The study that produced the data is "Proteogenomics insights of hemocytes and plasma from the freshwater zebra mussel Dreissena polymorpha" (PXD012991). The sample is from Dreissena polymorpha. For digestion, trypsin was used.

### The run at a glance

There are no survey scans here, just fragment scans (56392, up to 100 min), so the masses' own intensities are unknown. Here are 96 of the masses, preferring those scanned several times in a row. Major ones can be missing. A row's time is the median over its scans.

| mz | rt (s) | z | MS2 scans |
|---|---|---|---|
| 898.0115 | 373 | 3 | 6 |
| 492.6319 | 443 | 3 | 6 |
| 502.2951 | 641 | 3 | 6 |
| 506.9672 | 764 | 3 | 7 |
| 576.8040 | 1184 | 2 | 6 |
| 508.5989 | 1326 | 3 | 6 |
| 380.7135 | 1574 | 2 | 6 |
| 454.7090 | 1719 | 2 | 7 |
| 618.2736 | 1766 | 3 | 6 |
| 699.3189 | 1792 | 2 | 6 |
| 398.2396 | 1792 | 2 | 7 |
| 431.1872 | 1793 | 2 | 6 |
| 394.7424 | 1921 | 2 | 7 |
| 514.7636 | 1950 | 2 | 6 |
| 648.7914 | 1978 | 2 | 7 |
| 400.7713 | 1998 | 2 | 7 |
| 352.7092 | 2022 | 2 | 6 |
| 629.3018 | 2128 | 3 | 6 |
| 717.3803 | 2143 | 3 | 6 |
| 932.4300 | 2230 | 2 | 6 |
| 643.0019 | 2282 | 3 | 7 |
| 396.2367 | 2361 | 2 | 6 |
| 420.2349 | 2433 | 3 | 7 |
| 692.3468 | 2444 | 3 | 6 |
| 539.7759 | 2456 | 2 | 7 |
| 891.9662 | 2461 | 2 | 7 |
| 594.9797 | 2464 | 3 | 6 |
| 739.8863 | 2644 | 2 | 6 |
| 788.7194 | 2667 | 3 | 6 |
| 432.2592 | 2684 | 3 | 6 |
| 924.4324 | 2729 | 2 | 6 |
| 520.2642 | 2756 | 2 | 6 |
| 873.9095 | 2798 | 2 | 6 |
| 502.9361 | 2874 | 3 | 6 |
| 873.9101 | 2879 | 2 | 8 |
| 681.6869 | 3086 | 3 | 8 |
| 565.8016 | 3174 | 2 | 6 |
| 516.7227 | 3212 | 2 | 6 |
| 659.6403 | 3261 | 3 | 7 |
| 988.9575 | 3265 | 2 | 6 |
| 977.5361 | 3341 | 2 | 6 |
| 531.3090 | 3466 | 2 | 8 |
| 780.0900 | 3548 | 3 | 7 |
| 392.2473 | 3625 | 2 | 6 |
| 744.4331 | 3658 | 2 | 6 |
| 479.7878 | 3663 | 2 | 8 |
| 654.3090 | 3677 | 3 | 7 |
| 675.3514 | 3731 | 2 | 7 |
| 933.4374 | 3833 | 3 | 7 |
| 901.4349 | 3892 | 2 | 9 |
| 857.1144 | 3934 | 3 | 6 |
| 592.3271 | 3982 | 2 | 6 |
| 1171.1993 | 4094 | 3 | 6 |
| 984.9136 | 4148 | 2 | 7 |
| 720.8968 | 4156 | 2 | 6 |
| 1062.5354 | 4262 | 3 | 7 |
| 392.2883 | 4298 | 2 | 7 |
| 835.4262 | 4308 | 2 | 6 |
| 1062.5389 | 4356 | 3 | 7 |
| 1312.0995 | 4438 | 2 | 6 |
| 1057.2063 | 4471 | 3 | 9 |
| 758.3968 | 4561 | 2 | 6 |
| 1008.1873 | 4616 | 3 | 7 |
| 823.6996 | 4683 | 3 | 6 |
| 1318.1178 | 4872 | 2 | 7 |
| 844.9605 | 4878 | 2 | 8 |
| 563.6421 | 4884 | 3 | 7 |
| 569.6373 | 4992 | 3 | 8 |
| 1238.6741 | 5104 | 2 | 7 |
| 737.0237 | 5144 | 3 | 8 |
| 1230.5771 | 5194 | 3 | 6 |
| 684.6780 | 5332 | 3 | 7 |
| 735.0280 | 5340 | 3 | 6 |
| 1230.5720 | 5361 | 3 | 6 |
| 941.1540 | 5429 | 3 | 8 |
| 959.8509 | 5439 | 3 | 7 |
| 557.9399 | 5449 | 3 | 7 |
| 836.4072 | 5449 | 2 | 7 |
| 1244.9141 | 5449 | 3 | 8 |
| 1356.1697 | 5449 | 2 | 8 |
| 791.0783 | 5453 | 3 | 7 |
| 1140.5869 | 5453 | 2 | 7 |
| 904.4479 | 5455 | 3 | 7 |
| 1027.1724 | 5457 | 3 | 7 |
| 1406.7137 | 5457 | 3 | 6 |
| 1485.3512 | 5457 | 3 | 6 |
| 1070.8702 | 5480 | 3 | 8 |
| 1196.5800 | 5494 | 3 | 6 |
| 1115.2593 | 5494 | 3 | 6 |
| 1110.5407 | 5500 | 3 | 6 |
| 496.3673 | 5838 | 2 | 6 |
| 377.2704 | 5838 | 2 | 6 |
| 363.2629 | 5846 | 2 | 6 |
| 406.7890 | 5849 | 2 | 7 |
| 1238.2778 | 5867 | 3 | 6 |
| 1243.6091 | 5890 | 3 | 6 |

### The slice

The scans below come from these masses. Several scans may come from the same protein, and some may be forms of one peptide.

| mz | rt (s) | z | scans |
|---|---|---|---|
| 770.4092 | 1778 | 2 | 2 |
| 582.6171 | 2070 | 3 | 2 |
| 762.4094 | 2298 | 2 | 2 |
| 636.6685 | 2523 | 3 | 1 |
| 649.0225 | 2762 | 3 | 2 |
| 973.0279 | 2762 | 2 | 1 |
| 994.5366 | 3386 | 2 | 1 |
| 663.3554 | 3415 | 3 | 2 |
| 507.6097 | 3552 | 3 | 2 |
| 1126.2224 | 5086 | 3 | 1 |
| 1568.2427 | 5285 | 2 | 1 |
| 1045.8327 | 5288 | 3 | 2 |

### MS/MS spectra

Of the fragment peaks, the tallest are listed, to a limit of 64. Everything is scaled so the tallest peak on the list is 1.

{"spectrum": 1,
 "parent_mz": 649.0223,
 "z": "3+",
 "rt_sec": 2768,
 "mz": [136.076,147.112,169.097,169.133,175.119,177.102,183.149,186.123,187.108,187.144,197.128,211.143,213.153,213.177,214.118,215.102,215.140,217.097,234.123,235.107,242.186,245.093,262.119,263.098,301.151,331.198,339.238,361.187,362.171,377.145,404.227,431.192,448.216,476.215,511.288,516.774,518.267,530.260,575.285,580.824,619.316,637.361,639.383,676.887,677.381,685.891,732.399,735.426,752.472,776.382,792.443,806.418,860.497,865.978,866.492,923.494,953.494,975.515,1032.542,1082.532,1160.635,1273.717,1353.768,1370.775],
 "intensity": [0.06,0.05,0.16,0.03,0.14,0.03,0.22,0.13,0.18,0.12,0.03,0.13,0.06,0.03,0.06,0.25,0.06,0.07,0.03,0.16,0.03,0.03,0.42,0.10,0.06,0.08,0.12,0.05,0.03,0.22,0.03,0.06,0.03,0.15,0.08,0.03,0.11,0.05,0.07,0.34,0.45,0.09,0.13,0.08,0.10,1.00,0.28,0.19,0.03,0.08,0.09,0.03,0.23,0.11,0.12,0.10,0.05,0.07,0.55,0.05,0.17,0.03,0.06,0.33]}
Best candidate: VDFNVPLKGDKITNTQR (very high)
Protein: Phosphoglycerate kinase (DPMN_103136, A0A9D4H9A4)
Assignments:
y(1)	175.119
y(3)	404.227
y(4)	518.267
y(5)	619.316
y(6)	732.399
y(7)	860.497
y(8)	975.515
y(9)	1032.542
y(9)^2	516.774
y(10)	1160.635
y(10)^2	580.824
y(11)	1273.717
y(11)^2	637.361
y(12)	1370.775
y(12)^2	685.891
y(13)^2	735.426
y(14)^2	792.443
y(15)^2	865.978
y(16)^2	923.494
b(2)	215.102
b(3)	362.171
b(4)	476.215
b(5)	575.285
y(12)-18^2	676.887
y(12)-17^2	677.381
a(2)	187.108
a(4)	448.216
int VP-28	169.133
int PL-28	183.149
int KG	186.123
int IT-28	187.144
int VP	197.128
int PL	211.143
int NV	214.118
int IT	215.140
int FN-28	234.123
int LK	242.186
int FN	262.119
int KGD	301.151
int PLK	339.238
int FNV	361.187
int DFN	377.145
int PLKGD	511.288
int PLKGDK	639.383

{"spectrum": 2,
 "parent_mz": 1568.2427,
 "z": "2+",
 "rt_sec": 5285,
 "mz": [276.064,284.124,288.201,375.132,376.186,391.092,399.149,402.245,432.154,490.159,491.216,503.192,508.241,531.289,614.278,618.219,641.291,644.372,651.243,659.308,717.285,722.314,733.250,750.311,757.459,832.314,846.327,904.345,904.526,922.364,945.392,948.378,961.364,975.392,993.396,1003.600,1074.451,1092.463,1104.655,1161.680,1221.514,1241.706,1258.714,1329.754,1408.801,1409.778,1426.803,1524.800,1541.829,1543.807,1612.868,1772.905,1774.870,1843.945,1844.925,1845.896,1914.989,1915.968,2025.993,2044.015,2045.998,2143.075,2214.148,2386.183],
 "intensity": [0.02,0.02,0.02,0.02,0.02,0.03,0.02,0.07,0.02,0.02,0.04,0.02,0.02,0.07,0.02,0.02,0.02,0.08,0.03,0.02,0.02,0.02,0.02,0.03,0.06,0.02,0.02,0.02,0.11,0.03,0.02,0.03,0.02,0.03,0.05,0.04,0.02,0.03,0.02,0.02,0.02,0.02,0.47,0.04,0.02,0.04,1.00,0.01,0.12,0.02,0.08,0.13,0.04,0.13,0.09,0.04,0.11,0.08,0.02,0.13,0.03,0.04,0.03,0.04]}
Best candidate: FLDDC[+57.0215]VGDAVEAAC[+57.0215]ADPAPGTVFLLENLR (very high)
Protein: Phosphoglycerate kinase (DPMN_103136, A0A9D4H9A4)
Assignments:
y(2)	288.201
y(3)	402.245
y(4)	531.289
y(5)	644.372
y(6)	757.459
y(7)	904.526
y(8)	1003.600
y(9)	1104.655
y(10)	1161.680
y(11)	1258.714
y(12)	1329.754
y(13)	1426.803
y(14)	1541.829
y(15)	1612.868
y(16)	1772.905
y(17)	1843.945
y(18)	1914.989
y(19)	2044.015
y(20)	2143.075
y(21)	2214.148
y(23)	2386.183
b(3)	376.186
b(4)	491.216
b(5)	651.243
b(6)	750.311
b(8)	922.364
b(9)	993.396
b(10)	1092.463
b(11)	1221.514
y(11)-17	1241.706
y(13)-18	1408.801
y(13)-17	1409.778
y(14)-17	1524.800
y(19)-18	2025.993
b(8)-18	904.345
b(9)-18	975.392
b(10)-18	1074.451
a(6)	722.314
int DC[+57.0215]	276.064
int ADP	284.124
int DC[+57.0215]V	375.132
int DDC[+57.0215]	391.092
int DC[+57.0215]VG	432.154
int DDC[+57.0215]V	490.159

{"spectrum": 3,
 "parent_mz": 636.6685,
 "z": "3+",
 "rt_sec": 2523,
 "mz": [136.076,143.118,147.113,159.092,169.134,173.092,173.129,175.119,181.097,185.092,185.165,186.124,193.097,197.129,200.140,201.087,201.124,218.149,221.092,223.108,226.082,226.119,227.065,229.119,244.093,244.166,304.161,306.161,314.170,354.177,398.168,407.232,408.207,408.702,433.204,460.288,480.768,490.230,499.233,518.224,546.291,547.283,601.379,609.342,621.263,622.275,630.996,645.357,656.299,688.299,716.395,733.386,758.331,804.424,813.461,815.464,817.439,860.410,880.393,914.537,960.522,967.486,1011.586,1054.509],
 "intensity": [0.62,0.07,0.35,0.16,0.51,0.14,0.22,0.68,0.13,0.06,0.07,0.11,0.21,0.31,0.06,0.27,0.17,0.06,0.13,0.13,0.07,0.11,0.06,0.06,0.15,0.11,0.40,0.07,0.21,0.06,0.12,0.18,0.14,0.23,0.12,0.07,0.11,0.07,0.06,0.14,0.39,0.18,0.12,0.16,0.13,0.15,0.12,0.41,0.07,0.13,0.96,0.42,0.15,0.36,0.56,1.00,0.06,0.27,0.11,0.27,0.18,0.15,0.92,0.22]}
Best candidate: QDKYSM[+15.9949]KPVVAVLEER (very high)
Protein: Phosphoglycerate kinase (DPMN_103136, A0A9D4H9A4)
Assignments:
y(1)	175.119
y(2)	304.161
y(3)	433.204
y(4)	546.291
y(5)	645.357
y(6)	716.395
y(7)	815.464
y(8)	914.537
y(9)	1011.586
b(2)	244.093
b(2)-18	226.082
b(2)-17	227.065
b(3)-18	354.177
b(4)-17	518.224
b(7)-17	880.393
parent-17^3	630.996
int PV-28	169.134
int PV	197.129
immonium Y	136.076

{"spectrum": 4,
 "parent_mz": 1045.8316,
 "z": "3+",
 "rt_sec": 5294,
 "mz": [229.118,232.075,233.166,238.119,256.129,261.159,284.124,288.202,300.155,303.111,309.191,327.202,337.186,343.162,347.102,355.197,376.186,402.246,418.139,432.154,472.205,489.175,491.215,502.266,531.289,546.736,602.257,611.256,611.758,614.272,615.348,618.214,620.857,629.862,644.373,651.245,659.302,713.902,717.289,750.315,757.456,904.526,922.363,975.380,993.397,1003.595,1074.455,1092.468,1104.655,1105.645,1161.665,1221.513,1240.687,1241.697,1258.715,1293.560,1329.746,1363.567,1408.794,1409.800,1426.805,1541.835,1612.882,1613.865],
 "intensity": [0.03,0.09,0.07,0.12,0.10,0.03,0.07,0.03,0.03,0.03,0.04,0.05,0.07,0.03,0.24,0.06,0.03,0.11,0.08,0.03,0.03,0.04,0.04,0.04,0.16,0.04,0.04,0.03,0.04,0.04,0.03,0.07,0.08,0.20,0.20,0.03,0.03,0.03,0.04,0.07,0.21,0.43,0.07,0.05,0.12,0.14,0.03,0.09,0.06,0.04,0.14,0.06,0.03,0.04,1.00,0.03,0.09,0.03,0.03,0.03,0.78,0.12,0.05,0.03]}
Same neutral mass as scan 2, at another charge and at about the same time. Shared peaks include that scan's y(7), y(8), y(10), y(11), y(12), y(13), y(14) and y(15).
Best candidate: FLDDC[+57.0215]VGDAVEAAC[+57.0215]ADPAPGTVFLLENLR (very high)
Protein: Phosphoglycerate kinase (DPMN_103136, A0A9D4H9A4)
Assignments:
y(2)	288.202
y(3)	402.246
y(4)	531.289
y(5)	644.373
y(6)	757.456
y(7)	904.526
y(8)	1003.595
y(10)	1161.665
y(11)	1258.715
y(11)^2	629.862
y(12)	1329.746
y(13)	1426.805
y(13)^2	713.902
y(14)	1541.835
y(15)	1612.882
b(2)	261.159
b(3)	376.186
b(4)	491.215
b(5)	651.245
b(6)	750.315
b(8)	922.363
b(9)	993.397
b(10)	1092.468
b(11)	1221.513
y(11)-17	1241.697
y(11)-18^2	620.857
y(13)-18	1408.794
b(9)-18	975.380
b(10)-18	1074.455
a(2)	233.166
int LD	229.118
int AC[+57.0215]	232.075
int PGT-18	238.119
int PGT	256.129
int ADP	284.124
int AVE	300.155
int AAC[+57.0215]	303.111
int VGDA	343.162
int C[+57.0215]AD	347.102
int PGTV	355.197
int AC[+57.0215]AD	418.139
int DC[+57.0215]VG	432.154
int PGTVF	502.266
int PGTVFL	615.348
y(13)-18 M+1	1409.800

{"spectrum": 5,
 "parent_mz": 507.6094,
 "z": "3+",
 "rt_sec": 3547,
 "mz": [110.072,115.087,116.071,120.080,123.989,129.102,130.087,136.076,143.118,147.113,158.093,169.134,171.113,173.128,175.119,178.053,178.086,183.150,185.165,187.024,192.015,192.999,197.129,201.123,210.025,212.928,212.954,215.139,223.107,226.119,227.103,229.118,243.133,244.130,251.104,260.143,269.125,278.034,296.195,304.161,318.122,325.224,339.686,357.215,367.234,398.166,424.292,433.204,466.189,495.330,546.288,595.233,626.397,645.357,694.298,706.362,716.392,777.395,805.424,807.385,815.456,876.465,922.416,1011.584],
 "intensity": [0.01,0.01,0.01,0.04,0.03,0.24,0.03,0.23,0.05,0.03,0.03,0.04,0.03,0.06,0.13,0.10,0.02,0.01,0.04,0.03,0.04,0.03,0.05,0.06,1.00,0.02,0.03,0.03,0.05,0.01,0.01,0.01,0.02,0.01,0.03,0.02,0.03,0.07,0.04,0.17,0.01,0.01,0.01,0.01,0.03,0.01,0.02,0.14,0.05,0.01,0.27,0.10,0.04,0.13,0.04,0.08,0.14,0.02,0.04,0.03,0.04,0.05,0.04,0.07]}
Against scan 3, the neutral mass is about 387.18 Da lighter. Recurring here: that scan's y(1), y(2), y(3), y(4), y(5), y(6), y(7) and y(9).
Best candidate: YSMKPVVAVLEER (very high)
Protein: Phosphoglycerate kinase (DPMN_103136, A0A9D4H9A4)
Assignments:
y(1)	175.119
y(2)	304.161
y(3)	433.204
y(4)	546.288
y(5)	645.357
y(6)	716.392
y(7)	815.456
y(9)	1011.584
b(2)	251.104
b(6)	706.362
b(7)	805.424
b(8)	876.465
y(1)-17	158.093
a(2)	223.107
int PVV	296.195
int KPV	325.224
int PVVA	367.234
int KPVV	424.292
immonium Y	136.076

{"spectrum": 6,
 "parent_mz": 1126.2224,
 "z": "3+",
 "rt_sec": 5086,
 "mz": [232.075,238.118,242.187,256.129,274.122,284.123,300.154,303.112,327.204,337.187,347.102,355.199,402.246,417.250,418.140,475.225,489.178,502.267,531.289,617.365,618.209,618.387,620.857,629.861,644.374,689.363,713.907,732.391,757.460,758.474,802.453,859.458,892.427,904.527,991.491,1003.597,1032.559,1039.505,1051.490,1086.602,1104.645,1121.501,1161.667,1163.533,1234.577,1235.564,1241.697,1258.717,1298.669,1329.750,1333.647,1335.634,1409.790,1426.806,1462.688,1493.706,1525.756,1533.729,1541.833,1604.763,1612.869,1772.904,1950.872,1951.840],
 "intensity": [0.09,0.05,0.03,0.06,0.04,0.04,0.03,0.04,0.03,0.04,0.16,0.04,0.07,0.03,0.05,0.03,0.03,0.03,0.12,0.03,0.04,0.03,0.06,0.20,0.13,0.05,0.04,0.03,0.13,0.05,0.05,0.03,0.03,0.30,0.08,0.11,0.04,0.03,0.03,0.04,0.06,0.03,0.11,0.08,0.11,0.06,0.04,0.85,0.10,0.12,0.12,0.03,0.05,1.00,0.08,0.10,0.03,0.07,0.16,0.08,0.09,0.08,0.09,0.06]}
Relative to scan 4, this peptide measures about 241.17 Da heavier. The peaks in common include scan 4's y(10), y(11), y(11)^2, y(12), y(13), y(13)^2, y(14) and y(15). Moved by the same mass: that scan's b(3) to 617.365 (b(5) here), b(4) to 732.391 (b(6) here), b(5) to 892.427 (b(7) here), b(6) to 991.491 (b(8) here), b(8) to 1163.533 (b(10) here).
Best candidate: IKFLDDC[+57.0215]VGDAVEAAC[+57.0215]ADPAPGTVFLLENLR (very high)
Protein: Phosphoglycerate kinase (DPMN_103136, A0A9D4H9A4)
Assignments:
y(3)	402.246
y(4)	531.289
y(5)	644.374
y(6)	757.460
y(7)	904.527
y(8)	1003.597
y(9)	1104.645
y(10)	1161.667
y(11)	1258.717
y(11)^2	629.861
y(12)	1329.750
y(13)	1426.806
y(13)^2	713.907
y(14)	1541.833
y(15)	1612.869
y(16)	1772.904
b(2)	242.187
b(5)	617.365
b(6)	732.391
b(7)	892.427
b(8)	991.491
b(10)	1163.533
b(11)	1234.577
b(12)	1333.647
b(13)	1462.688
b(14)	1533.729
b(15)	1604.763
b(18)	1950.872
y(11)-17	1241.697
y(11)-18^2	620.857
y(13)-17	1409.790
int AC[+57.0215]	232.075
int PGT-18	238.118
int PGT	256.129
int ADP	284.123
int AVE	300.154
int AAC[+57.0215]	303.112
int C[+57.0215]AD	347.102
int PGTV	355.199
int AC[+57.0215]AD	418.140
int PGTVF	502.267

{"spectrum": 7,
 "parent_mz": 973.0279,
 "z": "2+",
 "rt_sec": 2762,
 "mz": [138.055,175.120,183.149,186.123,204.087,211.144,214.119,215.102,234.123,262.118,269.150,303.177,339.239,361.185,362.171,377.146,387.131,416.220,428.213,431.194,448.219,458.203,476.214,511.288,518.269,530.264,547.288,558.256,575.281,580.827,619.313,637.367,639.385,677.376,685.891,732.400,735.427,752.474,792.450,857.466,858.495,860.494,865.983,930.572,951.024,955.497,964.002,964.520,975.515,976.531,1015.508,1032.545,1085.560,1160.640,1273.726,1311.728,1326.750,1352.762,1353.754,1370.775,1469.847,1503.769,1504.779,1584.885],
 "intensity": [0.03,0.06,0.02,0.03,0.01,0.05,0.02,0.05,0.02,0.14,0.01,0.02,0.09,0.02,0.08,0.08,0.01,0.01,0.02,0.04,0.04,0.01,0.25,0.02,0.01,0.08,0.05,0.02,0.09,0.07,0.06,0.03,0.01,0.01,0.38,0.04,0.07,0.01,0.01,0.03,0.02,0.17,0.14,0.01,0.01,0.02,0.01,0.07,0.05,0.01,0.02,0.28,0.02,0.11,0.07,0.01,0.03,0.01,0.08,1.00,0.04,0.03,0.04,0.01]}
The same neutral mass as scan 1, in a different charge state and at about the same time. The peaks in common include scan 1's y(10)^2, y(11), y(11)^2, y(12), y(12)^2, y(13)^2, y(14)^2 and y(15)^2.
Best candidate: VDFNVPLKGDKITNTQR (very high)
Protein: Phosphoglycerate kinase (DPMN_103136, A0A9D4H9A4)
Assignments:
y(1)	175.120
y(2)	303.177
y(4)	518.269
y(5)	619.313
y(6)	732.400
y(7)	860.494
y(8)	975.515
y(9)	1032.545
y(10)	1160.640
y(10)^2	580.827
y(11)	1273.726
y(11)^2	637.367
y(12)	1370.775
y(12)^2	685.891
y(13)	1469.847
y(13)^2	735.427
y(14)^2	792.450
y(15)^2	865.983
b(2)	215.102
b(3)	362.171
b(4)	476.214
b(5)	575.281
b(10)	1085.560
b(12)	1326.750
y(9)-17	1015.508
y(12)-18	1352.762
y(12)-17	1353.754
y(12)-17^2	677.376
y(15)-17^2	857.466
b(4)-18	458.203
b(5)-17	558.256
a(4)	448.219
a(5)	547.288
parent-17^2	964.520
int PL-28	183.149
int KG	186.123
int PL	211.144
int NV	214.119
int FN-28	234.123
int FN	262.118
int PLK	339.239
int FNV	361.185
int DFN	377.146
int PLKGD	511.288
int PLKGDK	639.385

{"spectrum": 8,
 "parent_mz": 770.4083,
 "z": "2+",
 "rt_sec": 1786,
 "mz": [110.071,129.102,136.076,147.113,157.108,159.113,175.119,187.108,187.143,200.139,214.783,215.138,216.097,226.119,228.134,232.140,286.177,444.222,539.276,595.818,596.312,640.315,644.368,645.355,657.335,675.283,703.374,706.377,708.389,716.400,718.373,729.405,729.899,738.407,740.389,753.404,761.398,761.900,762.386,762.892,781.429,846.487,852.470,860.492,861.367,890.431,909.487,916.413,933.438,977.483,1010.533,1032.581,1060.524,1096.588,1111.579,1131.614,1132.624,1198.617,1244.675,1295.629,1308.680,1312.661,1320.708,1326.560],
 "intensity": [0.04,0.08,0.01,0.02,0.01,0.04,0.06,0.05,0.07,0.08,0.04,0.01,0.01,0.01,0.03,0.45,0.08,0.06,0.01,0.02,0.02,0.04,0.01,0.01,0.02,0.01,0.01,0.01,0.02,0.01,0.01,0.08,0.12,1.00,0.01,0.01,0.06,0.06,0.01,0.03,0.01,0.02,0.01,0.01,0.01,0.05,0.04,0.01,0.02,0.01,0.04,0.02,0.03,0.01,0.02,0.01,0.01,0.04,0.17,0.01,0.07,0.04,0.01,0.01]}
Best candidate: SVVLM[+15.9949]SHLGRPDGR (high)
Protein: Phosphoglycerate kinase (DPMN_103136, A0A9D4H9A4)
Assignments:
y(1)	175.119
y(2)	232.140
y(4)	444.222
y(6)	657.335
b(2)	187.108
b(3)	286.177
b(10)	1096.588
b(12)	1308.680
y(1)-18	157.108
y(6)-17	640.315
y(7)-17	753.404
y(9)-17	977.483
y(13)-17^2	718.373
b(12)-64	1244.675
a(2)	159.113
parent-64^2	738.407
parent-18^2	761.398
parent-17^2	761.900
immonium H	110.071
Probably co-isolated: NINSTTGAHVELQR, 2+, precursor 770.40. Ions: b(2) 228.134, y(5) 644.368, y(6) 781.429, y(7) 852.470, y(8) 909.487, y(9) 1010.533, y(10) 1111.579, y(11) 1198.617, y(12) 1312.661

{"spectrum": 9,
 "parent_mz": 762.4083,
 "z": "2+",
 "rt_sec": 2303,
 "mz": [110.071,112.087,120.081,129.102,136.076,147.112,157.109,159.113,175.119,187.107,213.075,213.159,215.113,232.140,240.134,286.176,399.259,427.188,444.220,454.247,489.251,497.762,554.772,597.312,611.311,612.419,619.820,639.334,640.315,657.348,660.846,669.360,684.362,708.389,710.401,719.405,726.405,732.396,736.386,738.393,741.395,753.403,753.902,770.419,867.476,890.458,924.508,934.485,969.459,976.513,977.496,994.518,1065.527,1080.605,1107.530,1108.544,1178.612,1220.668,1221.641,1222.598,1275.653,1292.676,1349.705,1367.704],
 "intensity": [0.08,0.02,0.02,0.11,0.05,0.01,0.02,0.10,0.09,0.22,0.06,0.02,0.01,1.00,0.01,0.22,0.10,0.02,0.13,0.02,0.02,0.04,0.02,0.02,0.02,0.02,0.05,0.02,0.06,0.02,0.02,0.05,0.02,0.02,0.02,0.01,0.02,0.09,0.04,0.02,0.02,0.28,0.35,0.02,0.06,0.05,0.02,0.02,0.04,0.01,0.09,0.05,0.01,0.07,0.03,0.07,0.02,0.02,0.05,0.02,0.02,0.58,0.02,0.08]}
Relative to scan 8, this peptide measures about 16.00 Da lighter. Shared peaks include that scan's b(2), b(3), y(1), y(2), y(4) and y(6). Shifted by that mass: that scan's b(10) to 1080.605, b(12) to 1292.676.
Best candidate: SVVLMSHLGRPDGR (very high)
Protein: Phosphoglycerate kinase (DPMN_103136, A0A9D4H9A4)
Assignments:
y(1)	175.119
y(2)	232.140
y(4)	444.220
y(6)	657.348
y(7)	770.419
y(8)^2	454.247
y(9)	994.518
y(9)^2	497.762
y(11)^2	619.820
y(12)^2	669.360
b(2)	187.107
b(3)	286.176
b(4)	399.259
b(8)	867.476
b(10)	1080.605
b(12)	1292.676
b(13)	1349.705
y(1)-18	157.109
y(2)-17	215.113
y(4)-17	427.188
y(6)-18	639.334
y(6)-17	640.315
y(8)-17	890.458
y(9)-18	976.513
y(9)-17	977.496
y(9)-17^2	489.251
y(10)-17^2	554.772
y(11)-17^2	611.311
y(12)-17^2	660.846
b(7)-18	736.386
b(12)-17	1275.653
a(2)	159.113
parent-18^2	753.403
parent-17^2	753.902
int VL	213.159
immonium H	110.071
immonium R-17	112.087

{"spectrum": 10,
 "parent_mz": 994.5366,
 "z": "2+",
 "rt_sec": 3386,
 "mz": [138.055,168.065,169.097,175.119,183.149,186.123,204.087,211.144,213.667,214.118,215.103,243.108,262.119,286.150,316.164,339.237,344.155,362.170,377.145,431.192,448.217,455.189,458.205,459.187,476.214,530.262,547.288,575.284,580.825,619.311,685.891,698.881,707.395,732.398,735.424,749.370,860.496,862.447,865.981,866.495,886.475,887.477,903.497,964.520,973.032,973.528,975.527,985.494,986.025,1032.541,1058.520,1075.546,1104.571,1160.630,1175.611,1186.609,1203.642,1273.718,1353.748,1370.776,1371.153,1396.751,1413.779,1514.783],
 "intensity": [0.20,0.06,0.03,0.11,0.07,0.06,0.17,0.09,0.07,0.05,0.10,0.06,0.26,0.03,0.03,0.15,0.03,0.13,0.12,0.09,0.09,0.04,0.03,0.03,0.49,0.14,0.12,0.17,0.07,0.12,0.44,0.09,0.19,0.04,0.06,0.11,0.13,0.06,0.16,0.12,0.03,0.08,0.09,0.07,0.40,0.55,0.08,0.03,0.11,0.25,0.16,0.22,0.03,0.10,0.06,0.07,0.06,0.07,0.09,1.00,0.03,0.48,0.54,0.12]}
Best candidate: unidentified

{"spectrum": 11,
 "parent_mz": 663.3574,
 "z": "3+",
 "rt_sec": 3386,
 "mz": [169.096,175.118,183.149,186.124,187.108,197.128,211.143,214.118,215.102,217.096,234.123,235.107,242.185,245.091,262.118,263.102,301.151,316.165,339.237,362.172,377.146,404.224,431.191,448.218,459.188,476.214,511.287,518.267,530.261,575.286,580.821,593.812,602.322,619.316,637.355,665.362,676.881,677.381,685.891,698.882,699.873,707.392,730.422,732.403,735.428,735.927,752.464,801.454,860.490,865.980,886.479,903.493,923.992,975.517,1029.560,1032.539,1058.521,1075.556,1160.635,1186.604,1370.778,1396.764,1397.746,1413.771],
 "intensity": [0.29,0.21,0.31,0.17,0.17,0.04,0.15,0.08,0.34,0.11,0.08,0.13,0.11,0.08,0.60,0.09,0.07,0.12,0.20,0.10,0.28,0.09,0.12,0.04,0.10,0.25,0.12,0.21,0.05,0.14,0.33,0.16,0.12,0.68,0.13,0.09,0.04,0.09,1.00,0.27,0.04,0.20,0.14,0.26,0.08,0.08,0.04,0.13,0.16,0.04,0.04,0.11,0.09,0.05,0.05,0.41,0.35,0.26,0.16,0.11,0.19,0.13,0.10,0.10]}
Best candidate: no reliable match

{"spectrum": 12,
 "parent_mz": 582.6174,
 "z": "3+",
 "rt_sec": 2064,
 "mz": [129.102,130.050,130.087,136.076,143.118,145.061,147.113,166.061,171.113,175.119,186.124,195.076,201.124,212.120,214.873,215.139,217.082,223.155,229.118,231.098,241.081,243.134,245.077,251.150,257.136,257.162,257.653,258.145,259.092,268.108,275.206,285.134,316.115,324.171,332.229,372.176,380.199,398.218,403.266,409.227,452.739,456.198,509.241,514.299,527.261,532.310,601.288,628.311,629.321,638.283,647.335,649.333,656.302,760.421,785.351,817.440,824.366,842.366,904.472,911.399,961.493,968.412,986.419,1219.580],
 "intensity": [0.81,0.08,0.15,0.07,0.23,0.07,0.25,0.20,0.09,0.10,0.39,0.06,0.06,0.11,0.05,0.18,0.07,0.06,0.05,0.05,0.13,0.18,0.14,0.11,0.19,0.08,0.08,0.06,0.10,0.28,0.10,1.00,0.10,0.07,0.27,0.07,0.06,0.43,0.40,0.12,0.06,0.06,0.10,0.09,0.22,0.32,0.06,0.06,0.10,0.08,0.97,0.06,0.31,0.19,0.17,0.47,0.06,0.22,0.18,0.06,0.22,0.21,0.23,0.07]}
Best candidate: FHLEEEGSGLDEAGKK (very high)
Protein: Phosphoglycerate kinase (DPMN_103136, A0A9D4H9A4)
Assignments:
y(1)	147.113
y(2)	275.206
y(3)	332.229
y(4)	403.266
y(5)	532.310
y(6)	647.335
y(6)^2	324.171
y(7)	760.421
y(8)	817.440
y(8)^2	409.227
y(9)	904.472
y(9)^2	452.739
y(10)	961.493
y(12)	1219.580
b(2)	285.134
b(3)	398.218
b(4)	527.261
b(5)	656.302
b(6)	785.351
b(7)	842.366
b(9)	986.419
y(1)-18	129.102
y(1)-17	130.087
y(5)-18	514.299
y(5)-18^2	257.653
y(5)-17^2	258.145
y(6)-18	629.321
y(12)-18^2	601.288
b(8)-18^2	456.198
b(9)-18	968.412
a(5)	628.311
int GL-28	143.118
int GS	145.061
int GL	171.113
int GK	186.124
int LD-28	201.124
int LE-28	215.139
int DE-28	217.082
int HL-28	223.155
int LD	229.118
int EE-28	231.098
int EE-18	241.081
int LE	243.134
int DE	245.077
int HL	251.150
int AGK	257.162
int EE	259.092
int EEG	316.115
int LEE	372.176

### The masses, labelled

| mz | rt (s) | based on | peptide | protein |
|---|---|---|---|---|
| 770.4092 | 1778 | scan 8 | SVVLM[+15.9949]SHLGRPDGR | Phosphoglycerate kinase (A0A9D4H9A4) |
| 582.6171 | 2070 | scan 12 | FHLEEEGSGLDEAGKK | Phosphoglycerate kinase (A0A9D4H9A4) |
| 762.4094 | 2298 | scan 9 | SVVLMSHLGRPDGR | Phosphoglycerate kinase (A0A9D4H9A4) |
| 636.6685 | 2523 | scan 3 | QDKYSM[+15.9949]KPVVAVLEER | Phosphoglycerate kinase (A0A9D4H9A4) |
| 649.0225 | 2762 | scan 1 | VDFNVPLKGDKITNTQR | Phosphoglycerate kinase (A0A9D4H9A4) |
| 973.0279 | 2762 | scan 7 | VDFNVPLKGDKITNTQR | Phosphoglycerate kinase (A0A9D4H9A4) |
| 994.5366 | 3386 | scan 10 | unknown | - |
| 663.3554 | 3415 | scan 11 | unknown | - |
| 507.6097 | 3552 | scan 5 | YSMKPVVAVLEER | Phosphoglycerate kinase (A0A9D4H9A4) |
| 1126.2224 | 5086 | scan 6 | IKFLDDC[+57.0215]VGDAVEAAC[+57.0215]ADPAPGTVFLLENLR | Phosphoglycerate kinase (A0A9D4H9A4) |
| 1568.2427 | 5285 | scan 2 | FLDDC[+57.0215]VGDAVEAAC[+57.0215]ADPAPGTVFLLENLR | Phosphoglycerate kinase (A0A9D4H9A4) |
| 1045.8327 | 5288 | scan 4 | FLDDC[+57.0215]VGDAVEAAC[+57.0215]ADPAPGTVFLLENLR | Phosphoglycerate kinase (A0A9D4H9A4) |

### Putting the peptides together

- Scans 1, 2, 3, 4, 5, 6, 7, 8, 9 and 12: 7 peptides of Phosphoglycerate kinase (DPMN_103136, A0A9D4H9A4). These scans cover residues 22-38, 56-69, 71-86 and 91-137 of its 415 residues.